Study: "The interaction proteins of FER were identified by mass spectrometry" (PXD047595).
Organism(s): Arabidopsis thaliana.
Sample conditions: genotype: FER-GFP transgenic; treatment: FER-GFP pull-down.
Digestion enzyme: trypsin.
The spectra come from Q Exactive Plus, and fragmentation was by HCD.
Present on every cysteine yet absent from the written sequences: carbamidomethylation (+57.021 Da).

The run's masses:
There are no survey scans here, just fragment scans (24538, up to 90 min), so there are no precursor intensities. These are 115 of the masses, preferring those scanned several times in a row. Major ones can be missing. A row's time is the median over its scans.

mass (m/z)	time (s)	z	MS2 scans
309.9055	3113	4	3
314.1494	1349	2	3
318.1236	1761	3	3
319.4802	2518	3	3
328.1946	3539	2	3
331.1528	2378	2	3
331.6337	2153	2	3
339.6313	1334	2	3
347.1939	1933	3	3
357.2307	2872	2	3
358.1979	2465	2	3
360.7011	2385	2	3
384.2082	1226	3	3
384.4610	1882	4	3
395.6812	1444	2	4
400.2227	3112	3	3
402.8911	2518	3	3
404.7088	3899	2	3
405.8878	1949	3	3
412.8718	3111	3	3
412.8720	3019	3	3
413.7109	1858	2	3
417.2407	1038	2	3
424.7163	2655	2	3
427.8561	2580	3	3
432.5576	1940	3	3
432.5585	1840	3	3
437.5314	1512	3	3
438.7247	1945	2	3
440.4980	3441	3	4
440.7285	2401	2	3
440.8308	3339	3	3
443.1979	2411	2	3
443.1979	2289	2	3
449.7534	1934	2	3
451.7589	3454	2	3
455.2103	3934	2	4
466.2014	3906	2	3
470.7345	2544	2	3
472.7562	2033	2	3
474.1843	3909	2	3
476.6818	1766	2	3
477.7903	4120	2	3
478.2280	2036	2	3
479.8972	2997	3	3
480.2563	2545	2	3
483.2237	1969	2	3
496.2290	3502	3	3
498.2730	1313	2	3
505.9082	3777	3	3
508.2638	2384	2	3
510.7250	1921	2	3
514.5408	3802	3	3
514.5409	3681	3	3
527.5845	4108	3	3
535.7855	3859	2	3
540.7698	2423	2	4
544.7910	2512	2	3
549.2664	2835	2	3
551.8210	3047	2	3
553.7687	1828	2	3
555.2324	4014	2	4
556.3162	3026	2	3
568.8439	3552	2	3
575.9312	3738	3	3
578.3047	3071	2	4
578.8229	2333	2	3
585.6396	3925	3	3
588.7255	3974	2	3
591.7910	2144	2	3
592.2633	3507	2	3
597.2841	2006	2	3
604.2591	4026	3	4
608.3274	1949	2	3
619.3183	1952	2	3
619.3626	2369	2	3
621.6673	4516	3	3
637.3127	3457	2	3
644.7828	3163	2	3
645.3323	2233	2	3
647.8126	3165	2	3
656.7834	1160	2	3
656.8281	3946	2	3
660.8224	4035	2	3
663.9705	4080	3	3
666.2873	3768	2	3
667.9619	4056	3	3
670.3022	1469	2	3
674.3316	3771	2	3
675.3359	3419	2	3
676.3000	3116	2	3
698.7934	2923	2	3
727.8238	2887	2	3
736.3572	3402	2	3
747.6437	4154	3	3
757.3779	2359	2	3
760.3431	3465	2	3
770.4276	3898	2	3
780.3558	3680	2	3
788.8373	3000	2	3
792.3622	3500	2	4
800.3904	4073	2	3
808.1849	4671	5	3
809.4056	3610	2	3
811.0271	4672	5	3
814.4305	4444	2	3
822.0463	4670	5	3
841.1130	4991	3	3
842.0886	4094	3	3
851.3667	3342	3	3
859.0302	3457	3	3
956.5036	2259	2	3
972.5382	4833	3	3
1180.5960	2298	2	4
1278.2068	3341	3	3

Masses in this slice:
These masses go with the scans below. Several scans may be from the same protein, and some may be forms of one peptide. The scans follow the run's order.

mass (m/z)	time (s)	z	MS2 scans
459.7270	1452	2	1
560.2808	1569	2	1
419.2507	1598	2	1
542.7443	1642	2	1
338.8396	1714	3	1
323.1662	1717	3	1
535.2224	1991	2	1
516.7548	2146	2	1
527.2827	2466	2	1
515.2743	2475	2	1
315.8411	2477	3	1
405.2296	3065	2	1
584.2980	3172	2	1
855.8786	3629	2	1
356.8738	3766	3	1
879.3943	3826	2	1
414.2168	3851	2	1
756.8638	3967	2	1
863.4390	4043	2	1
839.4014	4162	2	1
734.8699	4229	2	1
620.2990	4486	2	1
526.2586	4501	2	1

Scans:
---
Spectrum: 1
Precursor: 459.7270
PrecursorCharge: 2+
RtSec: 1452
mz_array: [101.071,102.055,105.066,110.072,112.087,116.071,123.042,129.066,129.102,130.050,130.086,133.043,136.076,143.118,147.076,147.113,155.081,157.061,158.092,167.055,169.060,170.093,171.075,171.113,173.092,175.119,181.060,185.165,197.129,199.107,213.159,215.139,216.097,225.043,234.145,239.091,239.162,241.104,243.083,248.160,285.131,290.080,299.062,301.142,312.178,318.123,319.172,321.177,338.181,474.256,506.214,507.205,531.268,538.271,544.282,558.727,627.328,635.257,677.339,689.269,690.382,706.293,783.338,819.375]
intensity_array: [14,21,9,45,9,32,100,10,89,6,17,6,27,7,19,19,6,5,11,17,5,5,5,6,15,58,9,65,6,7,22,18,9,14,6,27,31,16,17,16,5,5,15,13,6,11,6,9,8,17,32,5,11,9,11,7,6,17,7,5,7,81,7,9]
Top candidate: VIAEGNCR
Reliability: fairly confident
Protein: Isocitrate dehydrogenase [NAD] regulatory subunit 2, mitochondrial (IDH2, P93032)
Peak assignments:
m/z 706.293: y6
m/z 185.165: a2
m/z 175.119: y1
m/z 506.214: y4
m/z 213.159: b2
m/z 102.055: E immonium
m/z 635.257: y5
m/z 158.092: y1-NH3
m/z 318.123: y2-NH3
m/z 819.375: y7
m/z 112.087: R-NH3 immonium
m/z 133.043: C(cam) immonium
m/z 689.269: y6-NH3

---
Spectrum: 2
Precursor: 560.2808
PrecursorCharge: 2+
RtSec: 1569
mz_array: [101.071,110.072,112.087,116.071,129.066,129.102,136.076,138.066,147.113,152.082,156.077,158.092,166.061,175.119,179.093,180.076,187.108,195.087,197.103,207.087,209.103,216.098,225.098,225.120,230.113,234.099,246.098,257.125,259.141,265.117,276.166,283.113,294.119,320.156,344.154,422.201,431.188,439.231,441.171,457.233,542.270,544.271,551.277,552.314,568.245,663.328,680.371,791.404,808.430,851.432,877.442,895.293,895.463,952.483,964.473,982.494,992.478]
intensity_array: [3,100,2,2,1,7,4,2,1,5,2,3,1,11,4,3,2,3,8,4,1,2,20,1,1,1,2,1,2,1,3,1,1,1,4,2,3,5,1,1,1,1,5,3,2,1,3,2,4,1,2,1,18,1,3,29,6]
Top candidate: HSSQQIYTR
Reliability: confident
Protein: Small ribosomal subunit protein eS25x (RPS25D, Q8GYL5) (or a close relative)
Peak assignments:
m/z 110.072: H immonium
m/z 982.494: y8
m/z 225.098: b2
m/z 895.463: y7
m/z 175.119: y1
m/z 197.103: a2
m/z 439.231: y3
m/z 551.277: precursor-H2O++
m/z 207.087: b2-H2O
m/z 808.430: y6
m/z 344.154: internal SQQ
m/z 136.076: Y immonium
m/z 552.314: y4
m/z 101.071: Q immonium
m/z 431.188: internal SSQQ
m/z 158.092: y1-NH3
m/z 680.371: y5
m/z 276.166: y2
m/z 216.098: internal SQ
m/z 422.201: y3-NH3
m/z 259.141: y2-NH3
m/z 791.404: y6-NH3
m/z 568.245: b5
m/z 112.087: R-NH3 immonium
m/z 257.125: internal QQ
m/z 265.117: internal YT
m/z 294.119: b3-H2O

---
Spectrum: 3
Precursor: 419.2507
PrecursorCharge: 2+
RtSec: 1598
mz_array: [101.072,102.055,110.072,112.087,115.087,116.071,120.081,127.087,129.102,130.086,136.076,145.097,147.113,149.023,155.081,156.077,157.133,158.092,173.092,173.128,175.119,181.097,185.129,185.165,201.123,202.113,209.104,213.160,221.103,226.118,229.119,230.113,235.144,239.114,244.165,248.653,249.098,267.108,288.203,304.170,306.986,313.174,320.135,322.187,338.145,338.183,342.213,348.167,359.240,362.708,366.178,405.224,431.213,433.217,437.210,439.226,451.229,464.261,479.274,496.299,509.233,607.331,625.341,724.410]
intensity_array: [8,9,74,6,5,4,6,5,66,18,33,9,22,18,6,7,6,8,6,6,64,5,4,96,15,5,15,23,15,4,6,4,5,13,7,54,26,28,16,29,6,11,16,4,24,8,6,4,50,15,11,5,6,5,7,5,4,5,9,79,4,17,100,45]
Top candidate: none found

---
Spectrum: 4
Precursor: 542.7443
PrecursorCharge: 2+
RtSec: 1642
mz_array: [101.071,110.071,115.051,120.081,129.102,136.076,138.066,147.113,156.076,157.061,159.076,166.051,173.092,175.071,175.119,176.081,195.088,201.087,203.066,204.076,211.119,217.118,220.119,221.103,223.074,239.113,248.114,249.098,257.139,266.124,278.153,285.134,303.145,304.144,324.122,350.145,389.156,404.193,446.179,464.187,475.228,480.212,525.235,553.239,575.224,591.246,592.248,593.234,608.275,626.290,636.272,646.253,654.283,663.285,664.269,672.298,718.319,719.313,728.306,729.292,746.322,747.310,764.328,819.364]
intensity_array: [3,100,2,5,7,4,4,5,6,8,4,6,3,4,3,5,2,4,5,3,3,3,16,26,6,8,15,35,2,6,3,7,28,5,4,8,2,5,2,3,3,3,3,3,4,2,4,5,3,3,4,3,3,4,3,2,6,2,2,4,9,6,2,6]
Top candidate: QHTGGEATHF
Reliability: confident
Protein: Probable mitochondrial-processing peptidase subunit alpha-1, mitochondrial (MPPalpha1, Q9ZU25) (or a close relative)
Peak assignments:
m/z 110.071: H immonium
m/z 249.098: b2-NH3
m/z 303.145: y2
m/z 221.103: internal HT-H2O
m/z 248.114: b2-H2O
m/z 239.113: internal HT
m/z 350.145: b3-NH3
m/z 285.134: y2-H2O
m/z 819.364: y8
m/z 266.124: b2
m/z 718.319: y7
m/z 404.193: y3
m/z 120.081: F immonium
m/z 593.234: b6-NH3
m/z 663.285: b7-H2O
m/z 592.248: b6-H2O
m/z 159.076: internal TG
m/z 201.087: internal EA
m/z 475.228: y4
m/z 173.092: internal AT
m/z 464.187: b5-NH3
m/z 101.071: a1
m/z 211.119: internal HT-CO
m/z 664.269: b7-NH3
m/z 115.051: internal GG
m/z 764.328: b8-H2O

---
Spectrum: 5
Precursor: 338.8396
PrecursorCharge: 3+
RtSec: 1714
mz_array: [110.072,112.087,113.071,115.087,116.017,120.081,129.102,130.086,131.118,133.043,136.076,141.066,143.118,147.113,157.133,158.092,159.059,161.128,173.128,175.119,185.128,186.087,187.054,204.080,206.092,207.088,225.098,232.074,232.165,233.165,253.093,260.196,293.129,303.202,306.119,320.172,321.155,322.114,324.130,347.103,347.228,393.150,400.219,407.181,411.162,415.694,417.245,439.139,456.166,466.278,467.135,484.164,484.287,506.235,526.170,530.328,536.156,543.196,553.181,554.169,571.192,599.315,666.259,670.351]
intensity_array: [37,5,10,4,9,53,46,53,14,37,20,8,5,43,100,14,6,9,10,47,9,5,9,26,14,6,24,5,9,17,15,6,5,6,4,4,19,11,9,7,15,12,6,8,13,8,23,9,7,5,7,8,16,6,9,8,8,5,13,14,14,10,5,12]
Top candidate: ALCADHSIK
Reliability: confident
Protein: Small ribosomal subunit protein eS12y (RPS12C, Q9SKZ3)
Peak assignments:
m/z 157.133: a2
m/z 130.086: y1-NH3
m/z 129.102: y1-H2O
m/z 147.113: y1
m/z 110.072: H immonium
m/z 133.043: C(cam) immonium
m/z 484.287: y4
m/z 347.228: y3
m/z 411.162: internal ADHS
m/z 670.351: y6
m/z 599.315: y5
m/z 324.130: internal ADH
m/z 185.128: b2
m/z 415.694: y7++
m/z 407.181: y7-NH3++
m/z 347.103: internal CAD
m/z 260.196: y2
m/z 466.278: y4-H2O

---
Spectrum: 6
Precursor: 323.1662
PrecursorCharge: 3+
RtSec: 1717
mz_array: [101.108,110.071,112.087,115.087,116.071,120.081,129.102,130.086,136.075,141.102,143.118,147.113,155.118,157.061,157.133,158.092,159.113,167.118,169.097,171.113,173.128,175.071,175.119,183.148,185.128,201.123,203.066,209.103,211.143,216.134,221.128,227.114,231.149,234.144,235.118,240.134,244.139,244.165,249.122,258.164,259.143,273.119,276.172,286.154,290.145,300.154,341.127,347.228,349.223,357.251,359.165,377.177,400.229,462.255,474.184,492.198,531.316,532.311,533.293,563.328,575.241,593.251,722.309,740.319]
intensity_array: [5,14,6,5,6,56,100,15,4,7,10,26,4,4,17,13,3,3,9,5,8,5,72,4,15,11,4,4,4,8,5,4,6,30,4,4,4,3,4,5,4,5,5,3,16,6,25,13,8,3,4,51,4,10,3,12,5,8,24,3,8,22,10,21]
Top candidate: VKFTDSDR
Reliability: confident
Protein: Small ribosomal subunit protein eS28z/eS28y (RPS28A, Q9SR73) (or a close relative)
Peak assignments:
m/z 175.119: y1
m/z 120.081: F immonium
m/z 377.177: y3
m/z 593.251: y5
m/z 740.319: y6
m/z 290.145: y2
m/z 158.092: y1-NH3
m/z 722.309: y6-H2O
m/z 575.241: y5-H2O
m/z 112.087: R-NH3 immonium
m/z 273.119: y2-NH3
m/z 101.108: K immonium
m/z 211.143: b2-NH3
m/z 359.165: y3-H2O

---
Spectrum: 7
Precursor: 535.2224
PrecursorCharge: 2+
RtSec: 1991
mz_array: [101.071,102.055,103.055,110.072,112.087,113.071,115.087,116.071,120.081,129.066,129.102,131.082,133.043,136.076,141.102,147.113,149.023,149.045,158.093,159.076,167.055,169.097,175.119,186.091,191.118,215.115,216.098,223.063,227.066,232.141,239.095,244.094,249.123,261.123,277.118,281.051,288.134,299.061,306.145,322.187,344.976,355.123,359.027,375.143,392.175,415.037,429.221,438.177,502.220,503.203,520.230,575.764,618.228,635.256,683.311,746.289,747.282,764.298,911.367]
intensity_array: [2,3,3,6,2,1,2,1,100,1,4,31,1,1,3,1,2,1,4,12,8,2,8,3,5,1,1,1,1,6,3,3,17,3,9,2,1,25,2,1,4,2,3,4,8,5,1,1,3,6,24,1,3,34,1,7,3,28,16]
Top candidate: SAFEDQCGR
Reliability: confident
Protein: Beta carbonic anhydrase 2, chloroplastic (BCA2, P42737) (or a close relative)
Peak assignments:
m/z 120.081: F immonium
m/z 635.256: y5
m/z 131.082: a2
m/z 764.298: y6
m/z 520.230: y4
m/z 249.123: internal FE-CO
m/z 911.367: y7
m/z 159.076: b2
m/z 277.118: internal FE
m/z 175.119: y1
m/z 392.175: y3
m/z 746.289: y6-H2O
m/z 232.141: y2
m/z 503.203: y4-NH3
m/z 375.143: y3-NH3
m/z 158.093: y1-NH3
m/z 618.228: y5-NH3
m/z 502.220: y4-H2O
m/z 102.055: E immonium
m/z 244.094: internal DQ
m/z 101.071: Q immonium
m/z 306.145: b3
m/z 112.087: R-NH3 immonium
m/z 288.134: b3-H2O
m/z 215.115: y2-NH3
m/z 133.043: C(cam) immonium
m/z 216.098: internal DQ-CO

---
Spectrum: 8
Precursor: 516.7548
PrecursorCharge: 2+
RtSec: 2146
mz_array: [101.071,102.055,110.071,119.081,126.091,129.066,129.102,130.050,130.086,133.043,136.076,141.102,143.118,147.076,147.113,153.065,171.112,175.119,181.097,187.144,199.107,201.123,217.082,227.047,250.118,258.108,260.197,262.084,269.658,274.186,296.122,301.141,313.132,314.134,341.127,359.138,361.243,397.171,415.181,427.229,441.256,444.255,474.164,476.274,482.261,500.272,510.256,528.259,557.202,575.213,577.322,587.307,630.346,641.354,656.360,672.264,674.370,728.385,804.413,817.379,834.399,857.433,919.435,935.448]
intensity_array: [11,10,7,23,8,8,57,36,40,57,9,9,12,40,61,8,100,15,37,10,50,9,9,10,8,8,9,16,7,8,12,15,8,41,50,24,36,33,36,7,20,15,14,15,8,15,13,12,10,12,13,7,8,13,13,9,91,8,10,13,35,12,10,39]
Top candidate: PTCPTDTLK
Reliability: confident
Protein: At2g45180 (At2g45180, Q42044)
Peak assignments:
m/z 171.112: a2
m/z 674.370: y6
m/z 147.113: y1
m/z 133.043: C(cam) immonium
m/z 129.102: y1-H2O
m/z 199.107: b2
m/z 341.127: b3-H2O
m/z 314.134: internal PTD
m/z 130.086: y1-NH3
m/z 935.448: y8
m/z 181.097: b2-H2O
m/z 415.181: internal PTDT
m/z 361.243: y3
m/z 834.399: y7
m/z 359.138: b3
m/z 262.084: internal TC
m/z 476.274: y4
m/z 474.164: internal CPTD
m/z 577.322: y5
m/z 656.360: y6-H2O
m/z 817.379: y7-NH3
m/z 296.122: internal PTD-H2O
m/z 217.082: internal TD
m/z 260.197: y2
m/z 672.264: b6

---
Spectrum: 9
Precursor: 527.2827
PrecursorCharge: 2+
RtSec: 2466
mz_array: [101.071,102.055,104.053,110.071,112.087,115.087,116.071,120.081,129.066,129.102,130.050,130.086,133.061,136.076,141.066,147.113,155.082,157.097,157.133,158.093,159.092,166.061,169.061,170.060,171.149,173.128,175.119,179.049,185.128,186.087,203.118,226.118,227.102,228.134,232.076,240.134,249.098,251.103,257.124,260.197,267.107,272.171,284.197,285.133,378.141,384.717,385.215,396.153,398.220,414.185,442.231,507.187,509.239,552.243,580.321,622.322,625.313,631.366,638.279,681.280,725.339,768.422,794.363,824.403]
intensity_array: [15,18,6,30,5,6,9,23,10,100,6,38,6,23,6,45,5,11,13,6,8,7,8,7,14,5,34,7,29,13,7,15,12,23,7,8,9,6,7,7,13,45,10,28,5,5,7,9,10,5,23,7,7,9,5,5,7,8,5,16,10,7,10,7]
Top candidate: GVEHEELLK
Reliability: confident
Protein: Probable mitochondrial-processing peptidase subunit alpha-1, mitochondrial (MPPalpha1, Q9ZU25)
Peak assignments:
m/z 129.102: a2
m/z 147.113: y1
m/z 130.086: y1-NH3
m/z 110.071: H immonium
m/z 102.055: E immonium
m/z 681.280: b6
m/z 157.097: b2
m/z 794.363: b7
m/z 396.153: internal EHE
m/z 552.243: b5
m/z 631.366: y5
m/z 509.239: internal HEEL
m/z 260.197: y2
m/z 768.422: y6
m/z 384.717: y6++
m/z 378.141: internal EHE-H2O

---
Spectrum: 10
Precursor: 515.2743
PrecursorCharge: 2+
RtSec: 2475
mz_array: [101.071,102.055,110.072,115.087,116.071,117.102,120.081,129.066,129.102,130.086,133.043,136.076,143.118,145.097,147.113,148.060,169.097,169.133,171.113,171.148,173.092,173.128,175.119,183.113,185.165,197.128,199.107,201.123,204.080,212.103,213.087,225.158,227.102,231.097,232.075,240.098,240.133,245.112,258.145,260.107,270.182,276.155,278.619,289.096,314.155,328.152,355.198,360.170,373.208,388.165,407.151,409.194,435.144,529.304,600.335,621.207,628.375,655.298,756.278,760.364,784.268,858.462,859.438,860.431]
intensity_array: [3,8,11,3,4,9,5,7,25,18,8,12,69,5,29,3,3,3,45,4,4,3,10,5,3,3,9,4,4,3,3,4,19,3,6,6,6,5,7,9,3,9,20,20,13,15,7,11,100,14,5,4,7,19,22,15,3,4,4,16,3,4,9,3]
Top candidate: AVVCAGVPEK
Reliability: confident
Protein: Alanine--tRNA ligase (ALATS, P36428)
Peak assignments:
m/z 373.208: y3
m/z 143.118: a2
m/z 171.113: b2
m/z 147.113: y1
m/z 129.102: y1-H2O
m/z 600.335: y6
m/z 289.096: internal CAG
m/z 227.102: internal PE
m/z 130.086: y1-NH3
m/z 760.364: y7
m/z 388.165: internal VCAG
m/z 199.107: internal PE-CO
m/z 260.107: internal VC
m/z 276.155: y2
m/z 859.438: y8
m/z 102.055: E immonium
m/z 133.043: C(cam) immonium
m/z 129.066: internal AG
m/z 258.145: y2-H2O
m/z 355.198: y3-H2O
m/z 232.075: internal CA
m/z 204.080: internal CA-CO
m/z 169.133: internal VP-CO
m/z 101.071: internal AG-CO
m/z 270.182: b3
m/z 197.128: internal VP

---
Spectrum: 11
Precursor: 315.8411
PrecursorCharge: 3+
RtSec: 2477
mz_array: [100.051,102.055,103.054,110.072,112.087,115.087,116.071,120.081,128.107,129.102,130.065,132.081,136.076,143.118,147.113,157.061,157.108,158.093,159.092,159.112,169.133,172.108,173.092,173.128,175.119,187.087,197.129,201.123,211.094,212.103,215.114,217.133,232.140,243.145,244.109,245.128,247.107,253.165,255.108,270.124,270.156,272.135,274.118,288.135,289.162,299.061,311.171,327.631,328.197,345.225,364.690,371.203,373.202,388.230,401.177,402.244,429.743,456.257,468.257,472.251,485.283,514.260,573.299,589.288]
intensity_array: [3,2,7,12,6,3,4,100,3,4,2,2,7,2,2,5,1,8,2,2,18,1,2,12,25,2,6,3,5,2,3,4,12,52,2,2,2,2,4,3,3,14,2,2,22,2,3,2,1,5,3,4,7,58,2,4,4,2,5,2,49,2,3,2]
Top candidate: SIRDELGR
Reliability: confident
Protein: Callose synthase 10 (CALS10, Q9SJM0)
Peak assignments:
m/z 175.119: y1
m/z 232.140: y2
m/z 173.128: a2
m/z 158.093: y1-NH3
m/z 373.202: y6++
m/z 112.087: R-NH3 immonium
m/z 345.225: y3
m/z 429.743: y7++
m/z 215.114: y2-NH3
m/z 201.123: b2
m/z 364.690: y6-NH3++
m/z 589.288: y5
m/z 472.251: b4
m/z 102.055: E immonium
m/z 456.257: y4-H2O
m/z 328.197: y3-NH3
m/z 157.108: y1-H2O

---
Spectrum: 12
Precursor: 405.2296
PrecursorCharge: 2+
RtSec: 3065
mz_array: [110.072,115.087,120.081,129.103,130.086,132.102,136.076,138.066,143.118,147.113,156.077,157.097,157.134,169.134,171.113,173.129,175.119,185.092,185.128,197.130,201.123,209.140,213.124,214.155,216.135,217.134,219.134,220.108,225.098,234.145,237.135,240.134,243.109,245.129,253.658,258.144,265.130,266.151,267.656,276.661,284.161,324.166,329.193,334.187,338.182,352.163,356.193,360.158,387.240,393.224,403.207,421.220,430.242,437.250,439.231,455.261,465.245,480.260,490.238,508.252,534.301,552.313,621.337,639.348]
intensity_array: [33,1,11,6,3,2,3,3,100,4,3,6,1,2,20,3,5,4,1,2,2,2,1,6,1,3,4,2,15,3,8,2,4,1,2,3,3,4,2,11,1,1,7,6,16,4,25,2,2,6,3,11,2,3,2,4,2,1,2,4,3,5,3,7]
Top candidate: GISPVHSI
Reliability: confident
Protein: Beta carbonic anhydrase 2, chloroplastic (BCA2, P42737)
Peak assignments:
m/z 143.118: a2
m/z 110.072: H immonium
m/z 356.193: y3
m/z 171.113: b2
m/z 338.182: y3-H2O
m/z 225.098: internal HS
m/z 276.661: y5++
m/z 421.220: internal SPVH
m/z 237.135: internal VH
m/z 639.348: y6
m/z 334.187: internal PVH
m/z 157.097: internal SP-CO
m/z 552.313: y5
m/z 185.092: internal SP
m/z 455.261: y4
m/z 266.151: internal SPV-H2O
m/z 219.134: y2
m/z 621.337: y6-H2O
m/z 437.250: y4-H2O
m/z 258.144: b3
m/z 534.301: y5-H2O
m/z 201.123: y2-H2O
m/z 132.102: y1
m/z 197.130: internal PV
m/z 169.134: internal PV-CO
m/z 267.656: y5-H2O++
m/z 209.140: internal VH-CO
m/z 240.134: b3-H2O
m/z 284.161: internal SPV
m/z 324.166: internal VHS

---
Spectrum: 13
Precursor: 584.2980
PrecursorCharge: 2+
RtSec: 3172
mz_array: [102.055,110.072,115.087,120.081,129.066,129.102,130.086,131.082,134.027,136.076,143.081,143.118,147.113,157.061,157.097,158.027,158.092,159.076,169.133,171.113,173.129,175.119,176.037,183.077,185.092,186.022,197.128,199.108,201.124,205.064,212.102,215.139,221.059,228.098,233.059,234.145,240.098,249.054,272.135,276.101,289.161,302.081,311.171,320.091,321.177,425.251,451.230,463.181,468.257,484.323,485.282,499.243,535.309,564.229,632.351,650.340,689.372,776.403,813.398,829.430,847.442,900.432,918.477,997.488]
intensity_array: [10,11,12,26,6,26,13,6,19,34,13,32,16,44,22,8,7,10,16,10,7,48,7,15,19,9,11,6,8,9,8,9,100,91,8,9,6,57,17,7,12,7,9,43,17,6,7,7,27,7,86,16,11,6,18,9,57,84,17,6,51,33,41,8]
Top candidate: AVPSYDTISSK
Reliability: confident
Protein: Probable mitochondrial-processing peptidase subunit alpha-1, mitochondrial (MPPalpha1, Q9ZU25)
Peak assignments:
m/z 136.076: Y immonium
m/z 900.432: y8
m/z 143.118: a2
m/z 129.102: y1-H2O
m/z 813.398: y7
m/z 321.177: y3
m/z 147.113: y1
m/z 499.243: y9++
m/z 130.086: y1-NH3
m/z 535.309: y5
m/z 171.113: b2
m/z 650.340: y6
m/z 234.145: y2
m/z 997.488: y9

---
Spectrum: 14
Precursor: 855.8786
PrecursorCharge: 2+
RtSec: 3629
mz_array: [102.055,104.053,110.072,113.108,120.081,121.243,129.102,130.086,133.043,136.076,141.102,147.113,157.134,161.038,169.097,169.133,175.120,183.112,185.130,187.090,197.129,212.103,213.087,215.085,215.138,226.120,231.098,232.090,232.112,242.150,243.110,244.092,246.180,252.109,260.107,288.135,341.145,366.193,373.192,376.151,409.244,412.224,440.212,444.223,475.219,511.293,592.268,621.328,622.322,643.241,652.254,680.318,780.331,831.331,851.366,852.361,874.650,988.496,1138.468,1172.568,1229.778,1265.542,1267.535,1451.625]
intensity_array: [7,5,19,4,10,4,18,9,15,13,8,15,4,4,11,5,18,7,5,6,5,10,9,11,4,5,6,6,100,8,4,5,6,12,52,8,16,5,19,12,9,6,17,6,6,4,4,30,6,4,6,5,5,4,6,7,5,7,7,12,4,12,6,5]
Top candidate: CVLAEDCNQPDYVK
Reliability: confident
Protein: Small ribosomal subunit protein eS12y (RPS12C, Q9SKZ3)
Peak assignments:
m/z 232.112: a2
m/z 260.107: b2
m/z 621.328: y5
m/z 373.192: b3
m/z 129.102: y1-H2O
m/z 341.145: internal QPD
m/z 133.043: a1
m/z 147.113: y1
m/z 136.076: Y immonium
m/z 376.151: internal PDY
m/z 409.244: y3
m/z 130.086: y1-NH3
m/z 213.087: internal PD
m/z 1138.468: y9
m/z 102.055: E immonium
m/z 444.223: b4
m/z 475.219: internal PDYV
m/z 1267.535: y10
m/z 246.180: y2
m/z 185.130: internal LA
m/z 1451.625: y12
m/z 226.120: internal QP
m/z 157.134: internal LA-CO
m/z 243.110: internal NQ

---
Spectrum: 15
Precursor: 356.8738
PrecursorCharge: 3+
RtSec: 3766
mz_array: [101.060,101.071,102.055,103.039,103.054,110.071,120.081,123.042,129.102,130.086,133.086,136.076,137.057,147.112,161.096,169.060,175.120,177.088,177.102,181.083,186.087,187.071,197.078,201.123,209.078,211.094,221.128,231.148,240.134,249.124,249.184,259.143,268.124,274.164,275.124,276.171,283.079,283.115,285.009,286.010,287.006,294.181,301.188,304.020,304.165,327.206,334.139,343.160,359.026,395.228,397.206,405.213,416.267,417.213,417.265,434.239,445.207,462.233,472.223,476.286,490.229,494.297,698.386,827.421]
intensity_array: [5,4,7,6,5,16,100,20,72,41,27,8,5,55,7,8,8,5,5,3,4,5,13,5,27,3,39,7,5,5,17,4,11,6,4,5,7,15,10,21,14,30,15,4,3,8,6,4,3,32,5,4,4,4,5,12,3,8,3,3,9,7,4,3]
Top candidate: IKEGFVTFK
Reliability: confident
Protein: Beta carbonic anhydrase 2, chloroplastic (BCA2, P42737)
Peak assignments:
m/z 120.081: F immonium
m/z 129.102: y1-H2O
m/z 147.112: y1
m/z 130.086: y1-NH3
m/z 395.228: y3
m/z 294.181: y2
m/z 462.233: internal KEGF
m/z 102.055: E immonium
m/z 494.297: y4
m/z 334.139: internal EGF
m/z 276.171: y2-H2O
m/z 405.213: y7-H2O++
m/z 698.386: y6
m/z 304.165: internal GFV
m/z 827.421: y7
m/z 476.286: y4-H2O

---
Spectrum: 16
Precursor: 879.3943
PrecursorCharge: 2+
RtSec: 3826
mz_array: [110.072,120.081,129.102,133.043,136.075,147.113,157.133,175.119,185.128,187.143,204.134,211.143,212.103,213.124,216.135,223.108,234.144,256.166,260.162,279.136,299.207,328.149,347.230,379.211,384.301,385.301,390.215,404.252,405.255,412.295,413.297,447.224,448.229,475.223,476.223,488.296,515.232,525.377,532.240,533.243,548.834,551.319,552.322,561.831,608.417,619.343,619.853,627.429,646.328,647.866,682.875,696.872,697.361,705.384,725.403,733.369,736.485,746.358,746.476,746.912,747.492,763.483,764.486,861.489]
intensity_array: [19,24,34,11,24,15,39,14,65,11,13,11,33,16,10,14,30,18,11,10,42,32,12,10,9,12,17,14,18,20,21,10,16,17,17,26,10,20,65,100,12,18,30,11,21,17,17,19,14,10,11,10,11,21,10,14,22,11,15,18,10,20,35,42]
Top candidate: ALASCTYEENTQWGK
Reliability: fairly confident
Protein: Cellulose synthase-like protein E1 (CSLE1, Q8VZK9)
Peak assignments:
m/z 185.128: b2
m/z 157.133: a2
m/z 129.102: y1-H2O
m/z 136.075: Y immonium
m/z 256.166: b3
m/z 390.215: y3
m/z 147.113: y1
m/z 733.369: y6
m/z 204.134: y2
m/z 133.043: C(cam) immonium

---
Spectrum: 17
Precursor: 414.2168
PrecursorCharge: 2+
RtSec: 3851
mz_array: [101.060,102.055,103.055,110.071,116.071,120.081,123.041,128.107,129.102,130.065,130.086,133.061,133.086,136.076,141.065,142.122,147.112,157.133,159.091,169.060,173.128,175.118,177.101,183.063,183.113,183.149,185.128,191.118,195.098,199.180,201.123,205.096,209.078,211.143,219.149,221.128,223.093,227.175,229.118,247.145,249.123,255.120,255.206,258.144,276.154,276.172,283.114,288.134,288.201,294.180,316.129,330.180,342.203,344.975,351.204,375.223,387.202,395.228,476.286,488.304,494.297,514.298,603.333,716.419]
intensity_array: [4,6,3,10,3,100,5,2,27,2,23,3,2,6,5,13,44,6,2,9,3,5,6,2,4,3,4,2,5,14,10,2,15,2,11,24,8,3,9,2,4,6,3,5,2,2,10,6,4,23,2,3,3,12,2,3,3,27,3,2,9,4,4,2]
Relative to scan 15, the neutral mass is about 241.18 Da lighter. Shared peaks include that scan's y1, y2, y3 and y4.
Top candidate: EGFVTFK
Reliability: fairly confident
Protein: Beta carbonic anhydrase 2, chloroplastic (BCA2, P42737)
Peak assignments:
m/z 120.081: F immonium
m/z 147.112: y1
m/z 129.102: y1-H2O
m/z 395.228: y3
m/z 221.128: internal TF-CO
m/z 294.180: y2
m/z 130.086: y1-NH3
m/z 219.149: internal FV-CO
m/z 201.123: internal VT
m/z 494.297: y4
m/z 169.060: b2-H2O
m/z 177.101: internal GF-CO
m/z 102.055: a1
m/z 183.113: internal VT-H2O
m/z 249.123: internal TF
m/z 173.128: internal VT-CO
m/z 476.286: y4-H2O
m/z 205.096: internal GF
m/z 316.129: b3-H2O
m/z 276.172: y2-H2O
m/z 247.145: internal FV

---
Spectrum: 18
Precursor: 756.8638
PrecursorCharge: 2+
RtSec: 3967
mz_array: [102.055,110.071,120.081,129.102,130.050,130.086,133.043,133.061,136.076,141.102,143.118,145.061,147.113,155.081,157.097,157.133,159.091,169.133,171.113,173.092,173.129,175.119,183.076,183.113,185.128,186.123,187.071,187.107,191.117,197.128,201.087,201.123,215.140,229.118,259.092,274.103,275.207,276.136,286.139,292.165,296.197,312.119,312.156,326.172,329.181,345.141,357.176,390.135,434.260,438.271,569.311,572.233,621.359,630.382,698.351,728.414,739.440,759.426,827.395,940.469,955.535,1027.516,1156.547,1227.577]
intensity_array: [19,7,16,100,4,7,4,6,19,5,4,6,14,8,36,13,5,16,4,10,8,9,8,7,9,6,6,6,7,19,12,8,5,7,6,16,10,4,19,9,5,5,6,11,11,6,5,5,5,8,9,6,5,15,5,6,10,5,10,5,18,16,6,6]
Top candidate: GVEAESIEEMYKK
Reliability: confident
Protein: Large ribosomal subunit protein uL18y (RPL5B, P49227)
Peak assignments:
m/z 129.102: a2
m/z 157.097: b2
m/z 136.076: Y immonium
m/z 286.139: b3
m/z 102.055: E immonium
m/z 1027.516: y8
m/z 147.113: y1
m/z 201.087: internal EA
m/z 329.181: a4
m/z 275.207: y2
m/z 827.395: y6
m/z 173.092: internal EA-CO
m/z 569.311: y4
m/z 292.165: internal YK
m/z 438.271: y3
m/z 183.076: internal EA-H2O
m/z 201.123: internal SI
m/z 173.129: internal SI-CO
m/z 183.113: internal SI-H2O
m/z 130.086: y1-NH3
m/z 229.118: internal VE
m/z 259.092: internal EE
m/z 1156.547: y9
m/z 698.351: y5
m/z 390.135: internal EEM
m/z 357.176: b4

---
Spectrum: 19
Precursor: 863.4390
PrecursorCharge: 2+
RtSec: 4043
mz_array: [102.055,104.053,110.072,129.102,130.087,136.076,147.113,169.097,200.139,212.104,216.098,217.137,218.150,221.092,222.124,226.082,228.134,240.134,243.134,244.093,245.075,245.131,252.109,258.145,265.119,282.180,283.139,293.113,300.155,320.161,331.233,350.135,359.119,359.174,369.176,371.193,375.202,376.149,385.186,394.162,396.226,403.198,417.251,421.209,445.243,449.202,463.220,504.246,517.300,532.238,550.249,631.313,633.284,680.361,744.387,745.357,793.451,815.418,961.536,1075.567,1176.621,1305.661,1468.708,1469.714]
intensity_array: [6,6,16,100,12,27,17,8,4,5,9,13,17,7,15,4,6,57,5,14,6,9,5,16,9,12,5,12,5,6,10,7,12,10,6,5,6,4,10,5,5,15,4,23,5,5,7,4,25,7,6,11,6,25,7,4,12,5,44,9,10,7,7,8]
Top candidate: EKYETNPALYGELAK
Reliability: confident
Protein: Beta carbonic anhydrase 2, chloroplastic (BCA2, P42737) (or a close relative)
Peak assignments:
m/z 129.102: y1-H2O
m/z 240.134: b2-H2O
m/z 961.536: y9
m/z 136.076: Y immonium
m/z 517.300: y5
m/z 680.361: y6
m/z 421.209: b3
m/z 147.113: y1
m/z 218.150: y2
m/z 258.145: b2
m/z 403.198: b3-H2O
m/z 282.180: internal PAL
m/z 130.087: y1-NH3
m/z 293.113: internal YE
m/z 793.451: y7
m/z 1176.621: y11
m/z 331.233: y3
m/z 1075.567: y10
m/z 216.098: internal TN
m/z 265.119: internal YE-CO
m/z 169.097: internal PA
m/z 1469.714: y13 iso1
m/z 350.135: internal YGE
m/z 1305.661: y12
m/z 1468.708: y13
m/z 221.092: internal YG
m/z 532.238: b4-H2O
m/z 463.220: internal LYGE
m/z 550.249: b4
m/z 633.284: b5-H2O
m/z 102.055: a1
m/z 300.155: internal GEL
m/z 212.104: internal NP
m/z 243.134: internal EL
m/z 394.162: internal YET
m/z 283.139: internal NPA
m/z 445.243: internal PALY
m/z 396.226: internal NPAL
m/z 371.193: internal GELA
m/z 200.139: y2-H2O
m/z 376.149: internal YET-H2O

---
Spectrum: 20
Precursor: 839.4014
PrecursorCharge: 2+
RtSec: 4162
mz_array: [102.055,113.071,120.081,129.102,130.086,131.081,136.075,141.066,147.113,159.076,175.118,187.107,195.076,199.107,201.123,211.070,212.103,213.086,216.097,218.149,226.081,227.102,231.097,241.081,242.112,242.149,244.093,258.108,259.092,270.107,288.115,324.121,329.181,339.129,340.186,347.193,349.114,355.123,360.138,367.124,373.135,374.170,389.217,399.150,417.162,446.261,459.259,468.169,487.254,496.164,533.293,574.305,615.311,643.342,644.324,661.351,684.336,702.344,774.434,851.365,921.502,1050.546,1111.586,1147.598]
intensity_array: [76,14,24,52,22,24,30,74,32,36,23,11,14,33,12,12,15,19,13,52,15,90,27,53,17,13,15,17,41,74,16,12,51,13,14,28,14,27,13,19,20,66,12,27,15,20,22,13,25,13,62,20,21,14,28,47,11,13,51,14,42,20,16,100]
Top candidate: GTEENPEFIQSVEAK
Reliability: confident
Protein: Rhodanese-like domain-containing protein 14, chloroplastic (At4g27700, Q94A65)
Peak assignments:
m/z 1147.598: y10
m/z 227.102: internal PE
m/z 102.055: E immonium
m/z 270.107: b3-H2O
m/z 141.066: b2-H2O
m/z 374.170: internal PEF
m/z 533.293: y5
m/z 241.081: internal EE-H2O
m/z 129.102: y1-H2O
m/z 218.149: y2
m/z 329.181: y3-H2O
m/z 774.434: y7
m/z 661.351: y6
m/z 921.502: y8
m/z 259.092: internal EE
m/z 159.076: b2
m/z 199.107: internal PE-CO
m/z 147.113: y1
m/z 644.324: y6-NH3
m/z 347.193: y3
m/z 355.123: internal EEN-H2O
m/z 231.097: internal TE
m/z 399.150: b4-H2O
m/z 487.254: internal PEFI
m/z 131.081: a2
m/z 120.081: F immonium
m/z 130.086: y1-NH3
m/z 615.311: internal PEFIQ
m/z 446.261: y4
m/z 373.135: internal EEN
m/z 1050.546: y9
m/z 574.305: y10++
m/z 213.086: internal TE-H2O
m/z 288.115: b3
m/z 417.162: b4
m/z 212.103: internal NP
m/z 226.081: internal EN-H2O
m/z 244.093: internal EN
m/z 643.342: y6-H2O
m/z 216.097: internal QS
m/z 702.344: internal PEFIQS
m/z 360.138: internal TEE
m/z 242.149: internal IQ
m/z 201.123: y2-NH3
m/z 389.217: internal FIQ
m/z 187.107: internal SV

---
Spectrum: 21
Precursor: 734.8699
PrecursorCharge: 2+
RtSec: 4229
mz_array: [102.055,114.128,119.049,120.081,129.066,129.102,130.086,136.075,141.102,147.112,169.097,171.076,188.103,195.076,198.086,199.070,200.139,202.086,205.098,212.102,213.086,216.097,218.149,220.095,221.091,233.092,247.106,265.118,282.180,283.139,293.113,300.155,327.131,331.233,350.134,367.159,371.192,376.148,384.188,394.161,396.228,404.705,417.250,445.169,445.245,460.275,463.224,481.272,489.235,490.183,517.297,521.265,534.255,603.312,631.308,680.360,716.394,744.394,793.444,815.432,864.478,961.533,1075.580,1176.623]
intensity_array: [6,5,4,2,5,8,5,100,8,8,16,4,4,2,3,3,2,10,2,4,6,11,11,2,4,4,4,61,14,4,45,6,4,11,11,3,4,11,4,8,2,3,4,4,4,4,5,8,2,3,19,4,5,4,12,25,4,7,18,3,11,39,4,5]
Compared with scan 19, the neutral mass is about 257.14 Da lighter. Recurring here: that scan's y2, y3, y5, y6, y7, y9, y10 and y11. Shifted by that mass: scan 19's b4 to 293.113 (b2 here).
Top candidate: YETNPALYGELAK
Reliability: confident
Protein: Beta carbonic anhydrase 2, chloroplastic (BCA2, P42737) (or a close relative)
Peak assignments:
m/z 136.075: Y immonium
m/z 265.118: a2
m/z 293.113: b2
m/z 961.533: y9
m/z 680.360: y6
m/z 517.297: y5
m/z 793.444: y7
m/z 169.097: internal PA
m/z 282.180: internal PAL
m/z 631.308: internal PALYGE
m/z 218.149: y2
m/z 376.148: b3-H2O
m/z 216.097: internal TN
m/z 864.478: y8
m/z 350.134: internal YGE
m/z 331.233: y3
m/z 147.112: y1
m/z 129.102: y1-H2O
m/z 394.161: b3
m/z 481.272: y9++
m/z 141.102: internal PA-CO
m/z 300.155: internal GEL
m/z 102.055: E immonium
m/z 130.086: y1-NH3
m/z 1176.623: y11
m/z 371.192: internal GELA
m/z 445.245: internal PALY
m/z 188.103: internal TN-CO
m/z 460.275: y4
m/z 212.102: internal NP
m/z 221.091: internal YG
m/z 283.139: internal NPA
m/z 1075.580: y10
m/z 384.188: internal TNPA
m/z 198.086: internal TN-H2O
m/z 200.139: y2-H2O

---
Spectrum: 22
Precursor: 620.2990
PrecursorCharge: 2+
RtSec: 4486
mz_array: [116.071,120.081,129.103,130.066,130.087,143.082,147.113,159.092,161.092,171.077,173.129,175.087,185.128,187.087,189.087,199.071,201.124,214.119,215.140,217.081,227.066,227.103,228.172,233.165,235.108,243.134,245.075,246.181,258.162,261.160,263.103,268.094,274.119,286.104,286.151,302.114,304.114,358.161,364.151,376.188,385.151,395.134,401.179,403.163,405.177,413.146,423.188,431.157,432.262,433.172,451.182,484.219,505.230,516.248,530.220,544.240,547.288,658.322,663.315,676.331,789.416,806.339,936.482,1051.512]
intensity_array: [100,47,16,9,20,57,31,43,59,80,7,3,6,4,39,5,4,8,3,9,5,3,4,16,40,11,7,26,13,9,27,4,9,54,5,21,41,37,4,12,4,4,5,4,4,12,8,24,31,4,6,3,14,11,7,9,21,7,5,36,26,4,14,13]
Top candidate: STDFIEDWVK
Reliability: confident
Protein: Beta carbonic anhydrase 2, chloroplastic (BCA2, P42737) (or a close relative)
Peak assignments:
m/z 171.077: b2-H2O
m/z 161.092: a2
m/z 286.104: b3-H2O
m/z 120.081: F immonium
m/z 159.092: W immonium
m/z 304.114: b3
m/z 235.108: internal DF-CO
m/z 189.087: b2
m/z 358.161: internal IED
m/z 676.331: y5
m/z 432.262: y3
m/z 147.113: y1
m/z 263.103: internal DF
m/z 789.416: y6
m/z 246.181: y2
m/z 431.157: internal EDW
m/z 547.288: y4
m/z 302.114: internal DW
m/z 130.087: y1-NH3
m/z 233.165: internal FI-CO
m/z 129.103: y1-H2O
m/z 505.230: internal DFIE
m/z 936.482: y7
m/z 1051.512: y8
m/z 376.188: internal DFI
m/z 413.146: internal EDW-H2O
m/z 243.134: internal IE
m/z 261.160: internal FI
m/z 217.081: internal TD
m/z 274.119: internal DW-CO
m/z 544.240: internal IEDW
m/z 423.188: a4
m/z 658.322: y5-H2O
m/z 245.075: internal ED
m/z 451.182: b4
m/z 199.071: internal TD-H2O
m/z 227.066: internal ED-H2O
m/z 228.172: y2-H2O
m/z 433.172: b4-H2O
m/z 364.151: internal TDF
m/z 215.140: internal IE-CO

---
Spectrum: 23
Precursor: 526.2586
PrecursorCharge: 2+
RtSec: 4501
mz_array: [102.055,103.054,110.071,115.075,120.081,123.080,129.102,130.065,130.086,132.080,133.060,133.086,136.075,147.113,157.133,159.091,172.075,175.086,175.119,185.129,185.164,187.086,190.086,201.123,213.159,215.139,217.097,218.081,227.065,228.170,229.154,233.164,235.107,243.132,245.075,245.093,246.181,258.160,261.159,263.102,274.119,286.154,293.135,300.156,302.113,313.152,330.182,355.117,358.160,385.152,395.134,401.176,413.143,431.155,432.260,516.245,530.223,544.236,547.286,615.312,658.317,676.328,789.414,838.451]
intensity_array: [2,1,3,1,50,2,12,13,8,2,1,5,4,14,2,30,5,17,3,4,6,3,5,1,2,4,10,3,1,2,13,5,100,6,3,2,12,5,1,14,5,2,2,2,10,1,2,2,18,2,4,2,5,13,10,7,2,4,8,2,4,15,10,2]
Compared with scan 22, this peptide measures about 188.08 Da lighter. The peaks in common include scan 22's y1, y2, y3, y4, y5 and y6. Shifted by that mass: that scan's b4 to 263.102 (b2 here).
Top candidate: DFIEDWVK
Reliability: confident
Protein: Beta carbonic anhydrase 2, chloroplastic (BCA2, P42737) (or a close relative)
Peak assignments:
m/z 235.107: a2
m/z 120.081: F immonium
m/z 159.091: W immonium
m/z 358.160: internal IED
m/z 676.328: y5
m/z 147.113: y1
m/z 263.102: b2
m/z 229.154: y2-NH3
m/z 431.155: internal EDW
m/z 129.102: y1-H2O
m/z 246.181: y2
m/z 789.414: y6
m/z 302.113: internal DW
m/z 432.260: y3
m/z 547.286: y4
m/z 130.086: y1-NH3
m/z 243.132: internal IE
m/z 274.119: internal DW-CO
m/z 413.143: internal EDW-H2O
m/z 258.160: internal WV-CO
m/z 233.164: internal FI-CO
m/z 544.236: internal IEDW
m/z 658.317: y5-H2O
m/z 215.139: internal IE-CO
m/z 245.075: internal ED
m/z 245.093: b2-H2O
m/z 530.223: internal EDWV
m/z 102.055: E immonium
m/z 286.154: internal WV
m/z 228.170: y2-H2O
m/z 261.159: internal FI
m/z 227.065: internal ED-H2O

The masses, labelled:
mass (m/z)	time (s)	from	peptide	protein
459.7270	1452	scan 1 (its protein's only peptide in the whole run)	VIAEGNCR	IDH2 (rests on one peptide)
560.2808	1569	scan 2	HSSQQIYTR	RPS25D (or a close relative)
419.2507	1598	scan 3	unknown	-
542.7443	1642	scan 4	QHTGGEATHF	MPPalpha1 (or a close relative)
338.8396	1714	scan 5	ALCADHSIK	RPS12C
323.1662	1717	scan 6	VKFTDSDR	RPS28A (or a close relative)
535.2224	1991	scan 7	SAFEDQCGR	BCA2 (or a close relative)
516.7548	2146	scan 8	PTCPTDTLK	At2g45180 (Q42044)
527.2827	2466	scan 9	GVEHEELLK	MPPalpha1
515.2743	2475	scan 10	AVVCAGVPEK	ALATS
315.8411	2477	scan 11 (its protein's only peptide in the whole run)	SIRDELGR	CALS10 (rests on one peptide)
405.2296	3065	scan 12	GISPVHSI	BCA2
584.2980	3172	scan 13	AVPSYDTISSK	MPPalpha1
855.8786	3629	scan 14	CVLAEDCNQPDYVK	RPS12C
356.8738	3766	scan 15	IKEGFVTFK	BCA2
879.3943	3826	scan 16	ALASCTYEENTQWGK	CSLE1
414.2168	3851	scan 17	EGFVTFK	BCA2
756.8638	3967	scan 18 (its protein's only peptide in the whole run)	GVEAESIEEMYKK	RPL5B (rests on one peptide)
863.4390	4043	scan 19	EKYETNPALYGELAK	BCA2 (or a close relative)
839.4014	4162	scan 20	GTEENPEFIQSVEAK	At4g27700
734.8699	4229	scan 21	YETNPALYGELAK	BCA2 (or a close relative)
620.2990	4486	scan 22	STDFIEDWVK	BCA2 (or a close relative)
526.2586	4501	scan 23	DFIEDWVK	BCA2 (or a close relative)

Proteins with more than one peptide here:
- Scans 4, 9 and 13: 3 peptides of Probable mitochondrial-processing peptidase subunit alpha-1, mitochondrial (MPPalpha1, Q9ZU25). These scans cover residues 264-272, 301-310 and 491-501 of its 503 residues. 1 of the peptides could also come from a close relative.
- Scans 5 and 14: 2 peptides of Small ribosomal subunit protein eS12y (RPS12C, Q9SKZ3). These scans cover residues 63-76 and 80-88 of its 144 residues.
- Scans 7, 12, 15, 17, 19, 21, 22 and 23: 8 peptides of Beta carbonic anhydrase 2, chloroplastic (BCA2, P42737). These scans cover residues 127-135, 137-151, 241-250, 266-274 and 324-331 of its 331 residues. 5 of the peptides could also come from a close relative.